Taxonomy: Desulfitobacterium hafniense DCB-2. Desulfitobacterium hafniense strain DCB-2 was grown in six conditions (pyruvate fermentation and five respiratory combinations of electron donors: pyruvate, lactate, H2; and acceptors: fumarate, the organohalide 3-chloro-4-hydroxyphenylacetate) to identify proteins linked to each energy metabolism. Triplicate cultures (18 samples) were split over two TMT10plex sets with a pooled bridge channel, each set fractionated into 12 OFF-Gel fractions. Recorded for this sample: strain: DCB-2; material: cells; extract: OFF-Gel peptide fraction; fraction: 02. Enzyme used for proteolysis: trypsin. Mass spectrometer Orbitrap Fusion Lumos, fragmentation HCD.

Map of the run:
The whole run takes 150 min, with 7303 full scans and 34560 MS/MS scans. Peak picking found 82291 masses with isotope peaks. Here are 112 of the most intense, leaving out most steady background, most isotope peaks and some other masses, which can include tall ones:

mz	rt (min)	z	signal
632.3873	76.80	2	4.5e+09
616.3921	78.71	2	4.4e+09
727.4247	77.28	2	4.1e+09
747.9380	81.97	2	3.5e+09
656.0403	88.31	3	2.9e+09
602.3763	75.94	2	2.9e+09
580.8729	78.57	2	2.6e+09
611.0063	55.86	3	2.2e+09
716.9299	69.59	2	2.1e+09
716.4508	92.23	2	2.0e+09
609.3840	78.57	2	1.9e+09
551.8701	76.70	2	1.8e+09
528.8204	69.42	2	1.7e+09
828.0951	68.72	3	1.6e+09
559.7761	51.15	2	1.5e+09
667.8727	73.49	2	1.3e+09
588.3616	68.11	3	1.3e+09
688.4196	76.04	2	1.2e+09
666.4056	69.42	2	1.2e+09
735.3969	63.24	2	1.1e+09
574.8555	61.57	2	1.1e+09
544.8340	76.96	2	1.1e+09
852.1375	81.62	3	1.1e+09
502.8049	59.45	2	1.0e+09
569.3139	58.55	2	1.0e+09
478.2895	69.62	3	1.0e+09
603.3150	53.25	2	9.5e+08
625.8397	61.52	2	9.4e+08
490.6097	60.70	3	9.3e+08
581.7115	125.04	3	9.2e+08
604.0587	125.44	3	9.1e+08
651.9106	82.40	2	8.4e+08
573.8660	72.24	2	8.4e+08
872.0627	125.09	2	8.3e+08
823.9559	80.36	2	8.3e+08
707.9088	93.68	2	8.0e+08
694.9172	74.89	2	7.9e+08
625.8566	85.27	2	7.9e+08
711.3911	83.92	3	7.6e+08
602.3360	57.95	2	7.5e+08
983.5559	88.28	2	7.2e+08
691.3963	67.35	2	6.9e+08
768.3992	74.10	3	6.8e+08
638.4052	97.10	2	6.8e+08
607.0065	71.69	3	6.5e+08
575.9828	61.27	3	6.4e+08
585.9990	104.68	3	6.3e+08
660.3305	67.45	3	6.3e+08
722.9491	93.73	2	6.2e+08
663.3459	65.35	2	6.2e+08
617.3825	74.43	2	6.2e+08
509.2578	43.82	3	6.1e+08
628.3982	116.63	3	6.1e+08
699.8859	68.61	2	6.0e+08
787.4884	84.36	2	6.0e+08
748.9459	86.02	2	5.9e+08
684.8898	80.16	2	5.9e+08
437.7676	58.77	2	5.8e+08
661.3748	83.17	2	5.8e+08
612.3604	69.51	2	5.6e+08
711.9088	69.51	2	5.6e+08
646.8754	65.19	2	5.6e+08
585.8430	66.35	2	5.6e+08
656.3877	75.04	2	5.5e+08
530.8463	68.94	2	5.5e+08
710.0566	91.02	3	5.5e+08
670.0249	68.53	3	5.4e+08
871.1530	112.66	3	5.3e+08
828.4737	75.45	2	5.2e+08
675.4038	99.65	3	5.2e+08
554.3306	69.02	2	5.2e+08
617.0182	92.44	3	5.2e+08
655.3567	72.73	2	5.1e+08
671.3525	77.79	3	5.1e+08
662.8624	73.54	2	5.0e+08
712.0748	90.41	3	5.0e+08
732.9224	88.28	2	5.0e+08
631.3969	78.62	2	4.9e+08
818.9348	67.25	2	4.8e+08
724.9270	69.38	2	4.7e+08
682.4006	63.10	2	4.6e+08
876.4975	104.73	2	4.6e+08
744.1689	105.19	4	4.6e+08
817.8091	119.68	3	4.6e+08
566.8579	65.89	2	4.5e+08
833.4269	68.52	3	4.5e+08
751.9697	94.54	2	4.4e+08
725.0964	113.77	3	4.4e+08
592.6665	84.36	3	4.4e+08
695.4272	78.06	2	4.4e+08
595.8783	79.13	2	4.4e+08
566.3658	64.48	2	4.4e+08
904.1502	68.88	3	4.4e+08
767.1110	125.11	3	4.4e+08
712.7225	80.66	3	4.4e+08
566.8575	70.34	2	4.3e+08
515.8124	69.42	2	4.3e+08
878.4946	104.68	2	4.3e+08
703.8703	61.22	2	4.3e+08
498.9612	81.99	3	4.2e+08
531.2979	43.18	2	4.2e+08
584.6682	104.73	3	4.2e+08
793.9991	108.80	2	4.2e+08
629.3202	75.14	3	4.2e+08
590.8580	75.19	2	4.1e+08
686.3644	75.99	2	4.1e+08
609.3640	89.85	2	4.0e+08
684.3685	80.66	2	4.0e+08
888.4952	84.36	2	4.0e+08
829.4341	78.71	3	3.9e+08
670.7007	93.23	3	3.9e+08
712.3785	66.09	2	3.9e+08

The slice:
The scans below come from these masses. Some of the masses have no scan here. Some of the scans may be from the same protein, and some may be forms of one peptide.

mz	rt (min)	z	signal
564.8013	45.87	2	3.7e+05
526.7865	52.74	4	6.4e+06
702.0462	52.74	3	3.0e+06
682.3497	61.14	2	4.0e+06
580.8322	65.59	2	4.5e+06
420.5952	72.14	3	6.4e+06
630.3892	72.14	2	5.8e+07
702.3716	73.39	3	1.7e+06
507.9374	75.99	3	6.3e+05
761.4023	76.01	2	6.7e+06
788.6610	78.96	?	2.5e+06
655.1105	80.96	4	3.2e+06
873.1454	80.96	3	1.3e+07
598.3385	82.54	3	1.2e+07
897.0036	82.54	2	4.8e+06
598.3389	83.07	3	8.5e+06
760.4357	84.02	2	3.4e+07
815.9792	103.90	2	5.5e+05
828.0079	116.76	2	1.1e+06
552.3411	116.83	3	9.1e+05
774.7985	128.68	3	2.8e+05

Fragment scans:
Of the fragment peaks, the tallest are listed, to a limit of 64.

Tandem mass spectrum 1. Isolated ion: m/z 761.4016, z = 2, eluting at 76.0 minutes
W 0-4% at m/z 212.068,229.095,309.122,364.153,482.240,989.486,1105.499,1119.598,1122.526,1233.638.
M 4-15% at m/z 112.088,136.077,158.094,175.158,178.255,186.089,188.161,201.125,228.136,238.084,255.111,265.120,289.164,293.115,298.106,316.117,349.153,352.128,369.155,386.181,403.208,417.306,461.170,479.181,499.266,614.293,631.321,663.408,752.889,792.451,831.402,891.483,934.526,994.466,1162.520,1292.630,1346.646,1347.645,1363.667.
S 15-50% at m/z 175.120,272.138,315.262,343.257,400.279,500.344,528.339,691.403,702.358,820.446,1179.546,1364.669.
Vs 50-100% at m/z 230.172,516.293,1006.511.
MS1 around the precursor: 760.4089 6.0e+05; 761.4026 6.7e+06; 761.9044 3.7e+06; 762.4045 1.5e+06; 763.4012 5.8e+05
Identified fragments: 175.120 = y1 +R, 289.164 = y2 +N, 403.208 = y3 +N, 516.293 = y4 +L, 631.321 = y5 +D, 702.358 = y6 +A, 831.402 = y7 +E, 994.466 = y8 +Y, 1122.526 = y9 +Q, 1179.546 = y10 +G, 343.257 = b1 +[TMT6plex]-L, 400.279 = b2 +G, 528.339 = b3 +Q, 691.403 = b4 +Y, 820.446 = b5 +E, 891.483 = b6 +A, 1006.511 = b7 +D, 1119.598 = b8 +L, 1233.638 = b9 +N, 158.094 = y1-NH3, 272.138 = y2-NH3, 386.181 = y3-NH3, 499.266 = y4-NH3, 614.293 = y5-NH3, 1105.499 = y9-NH3, 1162.520 = y10-NH3, 989.486 = b7-NH3, 315.262 = a1, 500.344 = a3, 663.408 = a4, 792.451 = a5, 752.889 = precursor-NH3^2+, 186.089 = internal GQ, 228.136 = internal LN, 229.095 = internal NN, 265.120 = internal YE-CO, 293.115 = internal YE, 298.106 = internal EAD-H2O, 316.117 = internal EAD, 349.153 = internal GQY, 364.153 = internal YEA, 479.181 = internal YEAD, 112.088 = imm(R-NH3), 136.077 = imm(Y), 230.172 = tag ion
First choice: [TMT6plex]-LGQYEADLNNR
Match confidence: 99%
Lower-ranked matches: n/a

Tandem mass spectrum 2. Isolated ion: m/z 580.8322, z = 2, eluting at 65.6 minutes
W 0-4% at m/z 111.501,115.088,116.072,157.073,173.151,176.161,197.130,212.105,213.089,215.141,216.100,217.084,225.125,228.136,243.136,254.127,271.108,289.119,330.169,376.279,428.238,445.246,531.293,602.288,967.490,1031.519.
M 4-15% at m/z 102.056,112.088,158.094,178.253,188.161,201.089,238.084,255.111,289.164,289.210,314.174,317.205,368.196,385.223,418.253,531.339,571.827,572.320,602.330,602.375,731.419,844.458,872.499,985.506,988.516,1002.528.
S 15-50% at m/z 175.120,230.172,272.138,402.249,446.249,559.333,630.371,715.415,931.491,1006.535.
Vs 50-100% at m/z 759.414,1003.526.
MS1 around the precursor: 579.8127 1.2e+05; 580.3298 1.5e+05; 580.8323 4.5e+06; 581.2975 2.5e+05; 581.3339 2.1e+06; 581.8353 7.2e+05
Identified fragments: 175.120 = y1 +R, 289.164 = y2 +N, 402.249 = y3 +L, 531.293 = y4 +E, 602.330 = y5 +A, 715.415 = y6 +I, 844.458 = y7 +E, 317.205 = b1 +[TMT6plex]-S, 446.249 = b2 +E, 559.333 = b3 +I, 630.371 = b4 +A, 759.414 = b5 +E, 872.499 = b6 +L, 158.094 = y1-NH3, 272.138 = y2-NH3, 385.223 = y3-NH3, 428.238 = b2-H2O, 289.210 = a1, 418.253 = a2, 531.339 = a3, 602.375 = a4, 731.419 = a5, 571.827 = precursor-H2O^2+, 572.320 = precursor-NH3^2+, 201.089 = internal AE, 215.141 = internal EI-CO, 225.125 = internal EI-H2O, 228.136 = internal LN, 243.136 = internal EI, 314.174 = internal EIA, 102.056 = imm(E), 112.088 = imm(R-NH3), 230.172 = tag ion
First choice: [TMT6plex]-SEIAELNR
Match confidence: 99%
Lower-ranked matches: n/a

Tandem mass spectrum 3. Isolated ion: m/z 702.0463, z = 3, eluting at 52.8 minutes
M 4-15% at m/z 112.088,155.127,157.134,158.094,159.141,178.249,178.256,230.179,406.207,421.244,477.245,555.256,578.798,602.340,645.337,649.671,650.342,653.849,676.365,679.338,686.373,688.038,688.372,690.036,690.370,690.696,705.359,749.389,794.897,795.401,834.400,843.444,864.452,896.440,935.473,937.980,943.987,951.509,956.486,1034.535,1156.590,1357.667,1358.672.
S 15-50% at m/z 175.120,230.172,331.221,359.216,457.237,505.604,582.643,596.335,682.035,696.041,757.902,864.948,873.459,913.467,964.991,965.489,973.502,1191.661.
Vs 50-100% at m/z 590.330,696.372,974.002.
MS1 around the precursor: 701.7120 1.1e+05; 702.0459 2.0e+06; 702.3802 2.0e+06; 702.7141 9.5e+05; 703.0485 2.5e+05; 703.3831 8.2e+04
Identified fragments: 175.120 = y1 +R, 406.207 = y4 +SGS, 477.245 = y5 +A, 590.330 = y6 +I, 705.359 = y7 +D, 834.400 = y8 +E, 1191.661 = y9 +K[TMT6plex], 596.335 = y9^2+, 653.849 = y10^2+ +D, 873.459 = y14^2+, 582.643 = y14^3+, 359.216 = b1 +[TMT6plex]-E, 913.467 = b6, 457.237 = b6^2+, 757.902 = b9^2+ +K[TMT6plex]ED, 158.094 = y1-NH3, 645.337 = y10-NH3^2+, 864.452 = y14-H2O^2+, 864.948 = y14-NH3^2+, 896.440 = b6-NH3, 749.389 = b9-NH3^2+, 331.221 = a1, 696.041 = precursor-H2O^3+, 696.372 = precursor-NH3^3+, 555.256 = internal PGRED, 602.340 = internal EDK[TMT6plex], 112.088 = imm(R-NH3), 230.172 = tag ion
First choice: [TMT6plex]-EPGREDK[TMT6plex]EDIASGSR
Match confidence: 99%
Lower-ranked matches: n/a

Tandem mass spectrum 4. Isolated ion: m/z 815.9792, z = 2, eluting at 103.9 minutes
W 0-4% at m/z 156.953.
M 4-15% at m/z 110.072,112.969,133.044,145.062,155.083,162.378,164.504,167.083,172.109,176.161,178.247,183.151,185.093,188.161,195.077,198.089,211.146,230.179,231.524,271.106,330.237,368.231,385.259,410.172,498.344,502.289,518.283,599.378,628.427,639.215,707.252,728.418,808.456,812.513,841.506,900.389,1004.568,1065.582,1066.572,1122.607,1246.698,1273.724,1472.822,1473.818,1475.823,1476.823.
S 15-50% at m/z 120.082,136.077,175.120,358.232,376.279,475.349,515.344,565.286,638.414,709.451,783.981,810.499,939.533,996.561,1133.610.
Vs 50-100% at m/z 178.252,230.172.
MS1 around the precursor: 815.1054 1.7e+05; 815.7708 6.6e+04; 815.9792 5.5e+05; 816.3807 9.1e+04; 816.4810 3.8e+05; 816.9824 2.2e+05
Identified fragments: 175.120 = y1 +R, 385.259 = y3 +PL, 498.344 = y4 +L, 1273.724 = y10, 358.232 = b1 +[TMT6plex]-Q, 599.378 = b3 +LQ, 728.418 = b4 +E, 841.506 = b5 +L, 1004.568 = b6 +Y, 1133.610 = b7 +E, 1246.698 = b8 +L, 368.231 = y3-NH3, 330.237 = a1, 136.077 = imm(Y), 230.172 = tag ion
First choice: [TMT6plex]-QLQELYELPLR
Match confidence: 99%
Lower-ranked matches: n/a

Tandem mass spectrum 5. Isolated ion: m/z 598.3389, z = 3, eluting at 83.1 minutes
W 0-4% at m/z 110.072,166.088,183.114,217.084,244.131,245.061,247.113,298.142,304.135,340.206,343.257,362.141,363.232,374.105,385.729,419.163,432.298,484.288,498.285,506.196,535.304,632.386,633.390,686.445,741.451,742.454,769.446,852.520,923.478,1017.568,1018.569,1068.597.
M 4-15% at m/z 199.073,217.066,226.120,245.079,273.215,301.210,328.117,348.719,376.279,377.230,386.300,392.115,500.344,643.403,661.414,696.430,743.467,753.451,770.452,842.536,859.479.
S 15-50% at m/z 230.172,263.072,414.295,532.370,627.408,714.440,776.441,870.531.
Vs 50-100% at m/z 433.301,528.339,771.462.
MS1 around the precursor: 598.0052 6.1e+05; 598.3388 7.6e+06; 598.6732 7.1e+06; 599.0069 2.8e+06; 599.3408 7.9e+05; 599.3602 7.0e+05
Identified fragments: 376.279 = y1 +K[TMT6plex], 433.301 = y2 +G, 532.370 = y3 +V, 661.414 = y4 +E, 776.441 = y5 +D, 923.478 = y6 +M[Oxidation], 301.210 = b1 +[TMT6plex]-A, 414.295 = b2 +I, 528.339 = b3 +N, 627.408 = b4 +V, 714.440 = b5 +S, 771.462 = b6 +G, 870.531 = b7 +V, 1017.568 = b8 +M[Oxidation], 643.403 = y4-H2O, 859.479 = y6-CH4SO, 696.430 = b5-H2O, 753.451 = b6-H2O, 852.520 = b7-H2O, 1068.597 = b9-CH4SO, 273.215 = a1, 386.300 = a2, 500.344 = a3, 686.445 = a5, 743.467 = a6, 842.536 = a7, 217.084 = internal DE-CO, 226.120 = internal VSG-H2O, 244.131 = internal VSG, 245.079 = internal DE, 247.113 = internal VM[Oxidation], 263.072 = internal M[Oxidation]D, 304.135 = internal GVM[Oxidation], 362.141 = internal VM[Oxidation]D, 374.105 = internal M[Oxidation]DE-H2O, 392.115 = internal M[Oxidation]DE, 419.163 = internal GVM[Oxidation]D, 230.172 = tag ion, 1018.569 = b8 isotope
First choice: [TMT6plex]-AINVSGVM[Oxidation]DEVGK[TMT6plex]
Match confidence: 99%
Lower-ranked matches: n/a

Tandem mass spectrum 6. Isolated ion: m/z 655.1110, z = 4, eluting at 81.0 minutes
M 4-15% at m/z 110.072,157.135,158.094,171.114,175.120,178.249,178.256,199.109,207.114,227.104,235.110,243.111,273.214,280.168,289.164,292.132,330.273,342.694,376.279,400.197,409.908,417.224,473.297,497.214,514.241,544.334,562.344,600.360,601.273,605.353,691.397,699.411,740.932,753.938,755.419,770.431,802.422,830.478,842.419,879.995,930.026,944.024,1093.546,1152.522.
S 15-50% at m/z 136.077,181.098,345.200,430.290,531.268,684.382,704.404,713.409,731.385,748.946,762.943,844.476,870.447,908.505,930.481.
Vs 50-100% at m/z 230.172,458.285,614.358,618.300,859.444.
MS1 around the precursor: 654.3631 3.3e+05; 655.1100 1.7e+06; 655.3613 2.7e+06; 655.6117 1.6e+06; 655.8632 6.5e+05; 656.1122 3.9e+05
Identified fragments: 175.120 = y1 +R, 289.164 = y3 +GG, 417.224 = y4 +Q, 531.268 = y5 +N, 618.300 = y6 +S, 731.385 = y7 +I, 802.422 = y8 +A, 859.444 = y9 +G, 930.481 = y10 +A, 1093.546 = y11 +Y, 345.200 = b1 +[TMT6plex]-D, 458.285 = b2 +I, 684.382 = b4 +PE, 755.419 = b5 +A, 870.447 = b6 +D, 614.358 = b7^2+ +K[TMT6plex], 713.409 = b9^2+ +PT, 762.943 = b10^2+ +V, 844.476 = b11^2+ +Y, 879.995 = b12^2+ +A, 908.505 = b13^2+ +G, 944.024 = b14^2+ +A, 158.094 = y1-NH3, 400.197 = y4-NH3, 514.241 = y5-NH3, 601.273 = y6-NH3, 842.419 = y9-NH3, 605.353 = b7-H2O^2+, 704.404 = b9-H2O^2+, 753.938 = b10-H2O^2+, 430.290 = a2, 171.114 = internal PT-CO, 181.098 = internal PT-H2O, 199.109 = internal PT, 207.114 = internal YA-CO, 227.104 = internal PE, 235.110 = internal YA, 243.111 = internal NQ, 292.132 = internal YAG, 473.297 = internal DK[TMT6plex], 544.334 = internal ADK[TMT6plex], 770.431 = internal PEADK[TMT6plex], 136.077 = imm(Y), 230.172 = tag ion
First choice: [TMT6plex]-DIPEADK[TMT6plex]PTVYAGAISNQGGR
Match confidence: 99%
Lower-ranked matches: n/a

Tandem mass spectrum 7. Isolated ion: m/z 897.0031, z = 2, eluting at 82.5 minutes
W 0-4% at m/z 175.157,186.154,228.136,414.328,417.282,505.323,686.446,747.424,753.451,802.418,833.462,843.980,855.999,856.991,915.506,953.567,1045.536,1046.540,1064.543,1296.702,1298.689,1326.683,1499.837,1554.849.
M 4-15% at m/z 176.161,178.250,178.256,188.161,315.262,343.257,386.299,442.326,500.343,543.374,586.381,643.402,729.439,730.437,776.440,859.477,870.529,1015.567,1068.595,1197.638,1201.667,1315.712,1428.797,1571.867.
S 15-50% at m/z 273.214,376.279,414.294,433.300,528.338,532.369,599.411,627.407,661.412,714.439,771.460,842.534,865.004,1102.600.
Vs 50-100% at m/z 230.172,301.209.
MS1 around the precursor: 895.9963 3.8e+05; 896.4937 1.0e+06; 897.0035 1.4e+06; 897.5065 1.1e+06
The same neutral mass as scan 5, in a different charge state. Recurring here: that scan's b5, b6, b7, y1, y2, y3, y4 and y5.
Identified fragments: 376.279 = y1 +K[TMT6plex], 433.300 = y2 +G, 532.369 = y3 +V, 661.412 = y4 +E, 776.440 = y5 +D, 301.209 = b1 +[TMT6plex]-A, 414.294 = b2 +I, 528.338 = b3 +N, 627.407 = b4 +V, 714.439 = b5 +S, 771.460 = b6 +G, 870.529 = b7 +V, 643.402 = y4-H2O, 859.477 = y6-CH4SO, 1015.567 = y8-CH4SO, 1102.600 = y9-CH4SO, 1201.667 = y10-CH4SO, 1315.712 = y11-CH4SO, 1428.797 = y12-CH4SO, 753.451 = b6-H2O, 953.567 = b8-CH4SO, 1068.595 = b9-CH4SO, 1197.638 = b10-CH4SO, 1296.702 = b11-CH4SO, 273.214 = a1, 386.299 = a2, 500.343 = a3, 599.411 = a4, 686.446 = a5, 842.534 = a7, 865.004 = precursor-CH4SO^2+, 228.136 = internal IN, 230.172 = tag ion
First choice: [TMT6plex]-AINVSGVM[Oxidation]DEVGK[TMT6plex]
Match confidence: 99%
Lower-ranked matches: n/a

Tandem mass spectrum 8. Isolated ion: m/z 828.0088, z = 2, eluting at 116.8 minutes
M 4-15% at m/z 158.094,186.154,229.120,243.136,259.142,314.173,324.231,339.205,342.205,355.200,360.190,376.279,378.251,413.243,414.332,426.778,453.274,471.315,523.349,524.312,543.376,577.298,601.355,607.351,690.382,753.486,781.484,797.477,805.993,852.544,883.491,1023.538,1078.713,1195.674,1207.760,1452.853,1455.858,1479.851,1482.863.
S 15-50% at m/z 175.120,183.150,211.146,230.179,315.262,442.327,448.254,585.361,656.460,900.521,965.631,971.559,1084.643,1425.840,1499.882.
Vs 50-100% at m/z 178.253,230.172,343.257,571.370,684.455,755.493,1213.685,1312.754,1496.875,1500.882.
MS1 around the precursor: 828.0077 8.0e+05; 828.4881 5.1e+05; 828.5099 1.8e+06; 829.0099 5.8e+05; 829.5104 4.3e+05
Identified fragments: 175.120 = y1 +R, 448.254 = y4 +ATT, 577.298 = y5 +E, 690.382 = y6 +L, 900.521 = y8 +PI, 971.559 = y9 +A, 1084.643 = y10 +I, 1213.685 = y11 +E, 607.351 = y11^2+, 1312.754 = y12 +V, 343.257 = b1 +[TMT6plex]-L, 442.327 = b2 +V, 571.370 = b3 +E, 684.455 = b4 +I, 755.493 = b5 +A, 852.544 = b6 +P, 965.631 = b7 +I, 1078.713 = b8 +L, 1207.760 = b9 +E, 158.094 = y1-NH3, 259.142 = y2-NH3, 360.190 = y3-NH3, 883.491 = y8-NH3, 1195.674 = y11-H2O, 315.262 = a1, 414.332 = a2, 543.376 = a3, 656.460 = a4, 183.150 = internal PI-CO, 211.146 = internal PI, 229.120 = internal VE, 243.136 = internal EI, 314.173 = internal EIA, 324.231 = internal PIL, 342.205 = internal VEI, 413.243 = internal VEIA, 453.274 = internal PILE, 524.312 = internal PILEA, 230.172 = tag ion
First choice: [TMT6plex]-LVEIAPILEATTR
Match confidence: 99%
Lower-ranked matches: n/a

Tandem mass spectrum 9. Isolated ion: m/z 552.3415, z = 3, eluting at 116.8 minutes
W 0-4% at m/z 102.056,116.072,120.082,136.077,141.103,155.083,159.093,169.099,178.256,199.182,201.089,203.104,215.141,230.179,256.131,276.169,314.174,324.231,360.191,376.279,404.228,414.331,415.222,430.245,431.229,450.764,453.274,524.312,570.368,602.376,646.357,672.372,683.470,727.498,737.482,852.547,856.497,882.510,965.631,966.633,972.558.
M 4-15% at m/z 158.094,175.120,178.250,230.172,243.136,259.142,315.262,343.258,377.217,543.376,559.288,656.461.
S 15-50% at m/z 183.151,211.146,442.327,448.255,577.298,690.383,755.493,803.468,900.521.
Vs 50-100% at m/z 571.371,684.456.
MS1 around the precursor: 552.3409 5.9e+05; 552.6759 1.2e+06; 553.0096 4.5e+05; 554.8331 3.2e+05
The same neutral mass as scan 8, in a different charge state and at about the same time. Recurring here: scan 8's b5, b6, b7, y1, y4, y5, y6 and y8.
Identified fragments: 175.120 = y1 +R, 276.169 = y2 +T, 377.217 = y3 +T, 448.255 = y4 +A, 577.298 = y5 +E, 690.383 = y6 +L, 803.468 = y7 +I, 900.521 = y8 +P, 450.764 = y8^2+, 343.258 = b1 +[TMT6plex]-L, 442.327 = b2 +V, 571.371 = b3 +E, 684.456 = b4 +I, 755.493 = b5 +A, 852.547 = b6 +P, 965.631 = b7 +I, 158.094 = y1-NH3, 259.142 = y2-NH3, 360.191 = y3-NH3, 430.245 = y4-H2O, 431.229 = y4-NH3, 559.288 = y5-H2O, 672.372 = y6-H2O, 882.510 = y8-H2O, 737.482 = b5-H2O, 315.262 = a1, 414.331 = a2, 543.376 = a3, 656.461 = a4, 727.498 = a5, 141.103 = internal AP-CO, 169.099 = internal AP, 183.151 = internal PI-CO, 201.089 = internal EA, 203.104 = internal TT, 211.146 = internal PI, 215.141 = internal EI-CO, 243.136 = internal EI, 314.174 = internal EIA, 324.231 = internal PIL, 415.222 = internal LEAT, 453.274 = internal PILE, 524.312 = internal PILEA, 102.056 = imm(E), 230.172 = tag ion, 966.633 = b7 isotope
First choice: [TMT6plex]-LVEIAPILEATTR
Match confidence: 99%
Lower-ranked matches: n/a

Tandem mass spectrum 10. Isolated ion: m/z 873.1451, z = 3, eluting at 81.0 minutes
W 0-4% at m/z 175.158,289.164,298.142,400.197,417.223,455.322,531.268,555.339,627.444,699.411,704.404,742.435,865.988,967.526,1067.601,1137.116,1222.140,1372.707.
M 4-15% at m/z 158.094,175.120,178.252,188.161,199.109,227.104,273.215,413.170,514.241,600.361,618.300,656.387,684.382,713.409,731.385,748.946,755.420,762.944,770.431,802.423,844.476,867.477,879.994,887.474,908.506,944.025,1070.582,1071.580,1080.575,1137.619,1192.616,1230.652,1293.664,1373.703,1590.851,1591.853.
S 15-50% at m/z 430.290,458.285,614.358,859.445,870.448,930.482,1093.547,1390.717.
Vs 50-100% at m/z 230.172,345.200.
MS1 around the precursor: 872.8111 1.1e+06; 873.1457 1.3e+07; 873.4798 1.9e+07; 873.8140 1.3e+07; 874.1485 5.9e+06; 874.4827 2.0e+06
Same neutral mass as scan 6, at another charge and at about the same time. Shared peaks include scan 6's y4, y5, y6, y7, y8, y9, y10 and y11.
Identified fragments: 175.120 = y1 +R, 289.164 = y3 +GG, 417.223 = y4 +Q, 531.268 = y5 +N, 618.300 = y6 +S, 731.385 = y7 +I, 802.423 = y8 +A, 859.445 = y9 +G, 930.482 = y10 +A, 1093.547 = y11 +Y, 1192.616 = y12 +V, 1293.664 = y13 +T, 1390.717 = y14 +P, 967.526 = y17^2+ +ADK[TMT6plex], 1080.575 = y19^2+ +PE, 1137.116 = y20^2+ +I, 345.200 = b1 +[TMT6plex]-D, 458.285 = b2 +I, 555.339 = b3 +P, 684.382 = b4 +E, 755.420 = b5 +A, 870.448 = b6 +D, 614.358 = b7^2+ +K[TMT6plex], 713.409 = b9^2+ +PT, 762.944 = b10^2+ +V, 844.476 = b11^2+ +Y, 879.994 = b12^2+ +A, 908.506 = b13^2+ +G, 944.025 = b14^2+ +A, 158.094 = y1-NH3, 400.197 = y4-NH3, 514.241 = y5-NH3, 1372.707 = y14-H2O, 1373.703 = y14-NH3, 704.404 = b9-H2O^2+, 430.290 = a2, 656.387 = a4, 867.477 = precursor-NH3^3+, 199.109 = internal PT, 227.104 = internal PE, 298.142 = internal PEA, 413.170 = internal PEAD, 455.322 = internal K[TMT6plex]P, 770.431 = internal PEADK[TMT6plex], 230.172 = tag ion, 1137.619 = y20^2+ isotope
First choice: [TMT6plex]-DIPEADK[TMT6plex]PTVYAGAISNQGGR
Match confidence: 99%
Lower-ranked matches: n/a

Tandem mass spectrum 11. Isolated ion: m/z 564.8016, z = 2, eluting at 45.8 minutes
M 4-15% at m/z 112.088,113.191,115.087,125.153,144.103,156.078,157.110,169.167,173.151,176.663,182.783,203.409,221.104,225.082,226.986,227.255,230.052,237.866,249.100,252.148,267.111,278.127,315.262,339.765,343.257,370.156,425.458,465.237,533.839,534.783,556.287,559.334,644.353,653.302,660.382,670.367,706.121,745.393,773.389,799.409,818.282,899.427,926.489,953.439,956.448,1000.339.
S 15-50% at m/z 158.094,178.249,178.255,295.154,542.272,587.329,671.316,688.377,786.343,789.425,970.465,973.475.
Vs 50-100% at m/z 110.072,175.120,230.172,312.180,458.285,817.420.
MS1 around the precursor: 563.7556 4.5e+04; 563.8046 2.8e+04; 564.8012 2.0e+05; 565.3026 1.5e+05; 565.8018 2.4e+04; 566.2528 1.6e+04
Identified fragments: 175.120 = y1 +R, 312.180 = y2 +H, 542.272 = y4 +TE, 671.316 = y5 +E, 786.343 = y6 +D, 343.257 = b1 +[TMT6plex]-L, 458.285 = b2 +D, 587.329 = b3 +E, 688.377 = b4 +T, 817.420 = b5 +E, 157.110 = y1-H2O, 158.094 = y1-NH3, 295.154 = y2-NH3, 653.302 = y5-H2O, 670.367 = b4-H2O, 799.409 = b5-H2O, 315.262 = a1, 559.334 = a3, 660.382 = a4, 789.425 = a5, 556.287 = precursor-NH3^2+, 249.100 = internal EH-H2O, 267.111 = internal EH, 110.072 = imm(H), 112.088 = imm(R-NH3), 230.172 = tag ion
First choice: [TMT6plex]-LDETEHR
Match confidence: 99%
Lower-ranked matches: n/a

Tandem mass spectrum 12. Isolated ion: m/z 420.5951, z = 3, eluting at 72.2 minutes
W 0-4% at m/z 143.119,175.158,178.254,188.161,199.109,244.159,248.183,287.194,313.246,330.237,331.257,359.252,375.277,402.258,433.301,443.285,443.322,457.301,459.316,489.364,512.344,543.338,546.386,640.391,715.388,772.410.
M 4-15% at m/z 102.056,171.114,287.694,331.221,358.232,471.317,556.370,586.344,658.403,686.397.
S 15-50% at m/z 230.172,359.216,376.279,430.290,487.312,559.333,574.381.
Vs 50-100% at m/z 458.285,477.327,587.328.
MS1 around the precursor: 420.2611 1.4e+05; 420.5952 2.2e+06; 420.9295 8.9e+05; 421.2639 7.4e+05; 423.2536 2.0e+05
Identified fragments: 376.279 = y1 +K[TMT6plex], 477.327 = y2 +T, 574.381 = y3 +P, 287.694 = y3^2+, 359.216 = b1 +[TMT6plex]-E, 458.285 = b2 +V, 587.328 = b3 +E, 686.397 = b4 +V, 359.252 = y1-NH3, 459.316 = y2-H2O, 556.370 = y3-H2O, 331.221 = a1, 430.290 = a2, 559.333 = a3, 658.403 = a4, 171.114 = internal PT-CO, 199.109 = internal PT, 102.056 = imm(E), 230.172 = tag ion
First choice: [TMT6plex]-EVEVPTK[TMT6plex]
Match confidence: 99%
Lower-ranked matches: n/a

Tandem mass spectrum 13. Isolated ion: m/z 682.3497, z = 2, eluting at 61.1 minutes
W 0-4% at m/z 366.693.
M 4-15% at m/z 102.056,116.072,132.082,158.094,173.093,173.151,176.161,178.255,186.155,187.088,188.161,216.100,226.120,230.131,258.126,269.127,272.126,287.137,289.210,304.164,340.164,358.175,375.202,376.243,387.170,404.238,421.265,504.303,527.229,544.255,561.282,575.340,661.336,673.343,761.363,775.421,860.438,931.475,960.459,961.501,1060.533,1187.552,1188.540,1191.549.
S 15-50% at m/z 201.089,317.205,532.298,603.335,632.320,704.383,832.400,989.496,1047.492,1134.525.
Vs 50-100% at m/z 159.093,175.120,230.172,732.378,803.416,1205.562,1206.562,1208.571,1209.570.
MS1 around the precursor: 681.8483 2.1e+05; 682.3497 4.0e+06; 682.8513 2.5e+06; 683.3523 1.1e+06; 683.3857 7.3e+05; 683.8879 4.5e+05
Identified fragments: 175.120 = y1 +R, 304.164 = y2 +E, 375.202 = y3 +A, 561.282 = y4 +W, 632.320 = y5 +A, 761.363 = y6 +E, 832.400 = y7 +A, 960.459 = y8 +Q, 1047.492 = y9 +S, 317.205 = b1 +[TMT6plex]-S, 404.238 = b2 +S, 532.298 = b3 +Q, 603.335 = b4 +A, 732.378 = b5 +E, 803.416 = b6 +A, 989.496 = b7 +W, 1060.533 = b8 +A, 158.094 = y1-NH3, 287.137 = y2-NH3, 358.175 = y3-NH3, 544.255 = y4-NH3, 289.210 = a1, 376.243 = a2, 504.303 = a3, 575.340 = a4, 704.383 = a5, 775.421 = a6, 961.501 = a7, 673.343 = precursor-H2O^2+, 173.093 = internal AE-CO, 201.089 = internal AE, 216.100 = internal SQ, 230.131 = internal AW-CO, 258.126 = internal AW, 272.126 = internal AEA, 387.170 = internal EAW, 102.056 = imm(E), 159.093 = imm(W), 230.172 = tag ion
First choice: [TMT6plex]-SSQAEAWAER
Match confidence: 99%
Lower-ranked matches: n/a

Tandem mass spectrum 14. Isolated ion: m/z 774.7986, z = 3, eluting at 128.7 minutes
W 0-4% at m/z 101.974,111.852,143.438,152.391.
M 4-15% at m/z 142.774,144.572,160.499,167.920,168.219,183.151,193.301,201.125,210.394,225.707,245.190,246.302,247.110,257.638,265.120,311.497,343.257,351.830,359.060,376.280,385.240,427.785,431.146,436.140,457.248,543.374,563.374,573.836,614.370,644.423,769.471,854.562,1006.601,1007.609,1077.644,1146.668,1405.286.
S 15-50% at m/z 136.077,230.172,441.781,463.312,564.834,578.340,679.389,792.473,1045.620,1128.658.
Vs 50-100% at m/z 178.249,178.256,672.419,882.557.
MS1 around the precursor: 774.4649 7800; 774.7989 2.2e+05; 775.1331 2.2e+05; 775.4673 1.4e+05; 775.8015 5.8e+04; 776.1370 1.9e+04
Identified fragments: 376.280 = y1 +K[TMT6plex], 463.312 = y2 +S, 578.340 = y3 +D, 679.389 = y4 +T, 792.473 = y5 +L, 1006.601 = y7 +TL, 1077.644 = y8 +A, 343.257 = b1 +[TMT6plex]-I, 543.374 = b3 +VT, 672.419 = b4 +E, 769.471 = b5 +P, 882.557 = b6 +I, 1045.620 = b7 +Y, 1146.668 = b8 +T, 1128.658 = b8-H2O, 644.423 = a4, 854.562 = a6, 201.125 = internal VT, 247.110 = internal YT-H2O, 265.120 = internal YT, 136.077 = imm(Y), 230.172 = tag ion, 1007.609 = y7 isotope
First choice: [TMT6plex]-IVTEPIYTVATLLTDSK[TMT6plex]
Match confidence: 99%
Lower-ranked matches: n/a

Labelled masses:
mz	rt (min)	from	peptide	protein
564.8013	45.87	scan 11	[TMT6plex]-LDETEHR	ABC-type phosphate transport system periplasmic component-like protein (B8FRB3)
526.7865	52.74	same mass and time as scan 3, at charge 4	[TMT6plex]-EPGREDK[TMT6plex]EDIASGSR	pyrC
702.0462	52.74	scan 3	[TMT6plex]-EPGREDK[TMT6plex]EDIASGSR	pyrC
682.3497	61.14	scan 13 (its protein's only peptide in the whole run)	[TMT6plex]-SSQAEAWAER	tRNA threonylcarbamoyladenosine biosynthesis protein TsaE (B8G2C8) (rests on one peptide)
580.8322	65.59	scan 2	[TMT6plex]-SEIAELNR	-
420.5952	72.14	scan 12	[TMT6plex]-EVEVPTK[TMT6plex]	Periplasmic binding protein (B8G1N7)
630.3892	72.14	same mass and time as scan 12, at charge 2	[TMT6plex]-EVEVPTK[TMT6plex]	Periplasmic binding protein (B8G1N7)
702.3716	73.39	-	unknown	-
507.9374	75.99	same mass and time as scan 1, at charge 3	[TMT6plex]-LGQYEADLNNR	Periplasmic binding protein (B8G1N7)
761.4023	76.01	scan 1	[TMT6plex]-LGQYEADLNNR	Periplasmic binding protein (B8G1N7)
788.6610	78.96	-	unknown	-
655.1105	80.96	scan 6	[TMT6plex]-DIPEADK[TMT6plex]PTVYAGAISNQGGR	Periplasmic binding protein (B8G1N7)
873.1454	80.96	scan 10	[TMT6plex]-DIPEADK[TMT6plex]PTVYAGAISNQGGR	Periplasmic binding protein (B8G1N7)
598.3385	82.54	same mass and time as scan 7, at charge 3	[TMT6plex]-AINVSGVM[Oxidation]DEVGK[TMT6plex]	Periplasmic binding protein (B8G1N7)
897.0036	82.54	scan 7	[TMT6plex]-AINVSGVM[Oxidation]DEVGK[TMT6plex]	Periplasmic binding protein (B8G1N7)
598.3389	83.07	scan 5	[TMT6plex]-AINVSGVM[Oxidation]DEVGK[TMT6plex]	Periplasmic binding protein (B8G1N7)
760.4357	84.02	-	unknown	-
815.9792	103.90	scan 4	[TMT6plex]-QLQELYELPLR	ABC-type phosphate transport system periplasmic component-like protein (B8FRB3)
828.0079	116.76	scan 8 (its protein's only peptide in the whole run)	[TMT6plex]-LVEIAPILEATTR	hisG (rests on one peptide)
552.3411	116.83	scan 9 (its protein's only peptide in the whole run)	[TMT6plex]-LVEIAPILEATTR	hisG (rests on one peptide)
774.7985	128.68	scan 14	[TMT6plex]-IVTEPIYTVATLLTDSK[TMT6plex]	ABC-type phosphate transport system periplasmic component-like protein (B8FRB3)

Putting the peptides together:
- Scans 1, 5, 6, 7, 10 and 12: 4 peptides of Periplasmic binding protein (Dhaf_0343, B8G1N7). These scans cover residues 51-57, 192-202, 205-225 and 239-251 of its 373 residues.
- Scans 4, 11 and 14: 3 peptides of ABC-type phosphate transport system periplasmic component-like protein (Dhaf_1989, B8FRB3). These scans cover residues 357-373 and 568-585 of its 630 residues.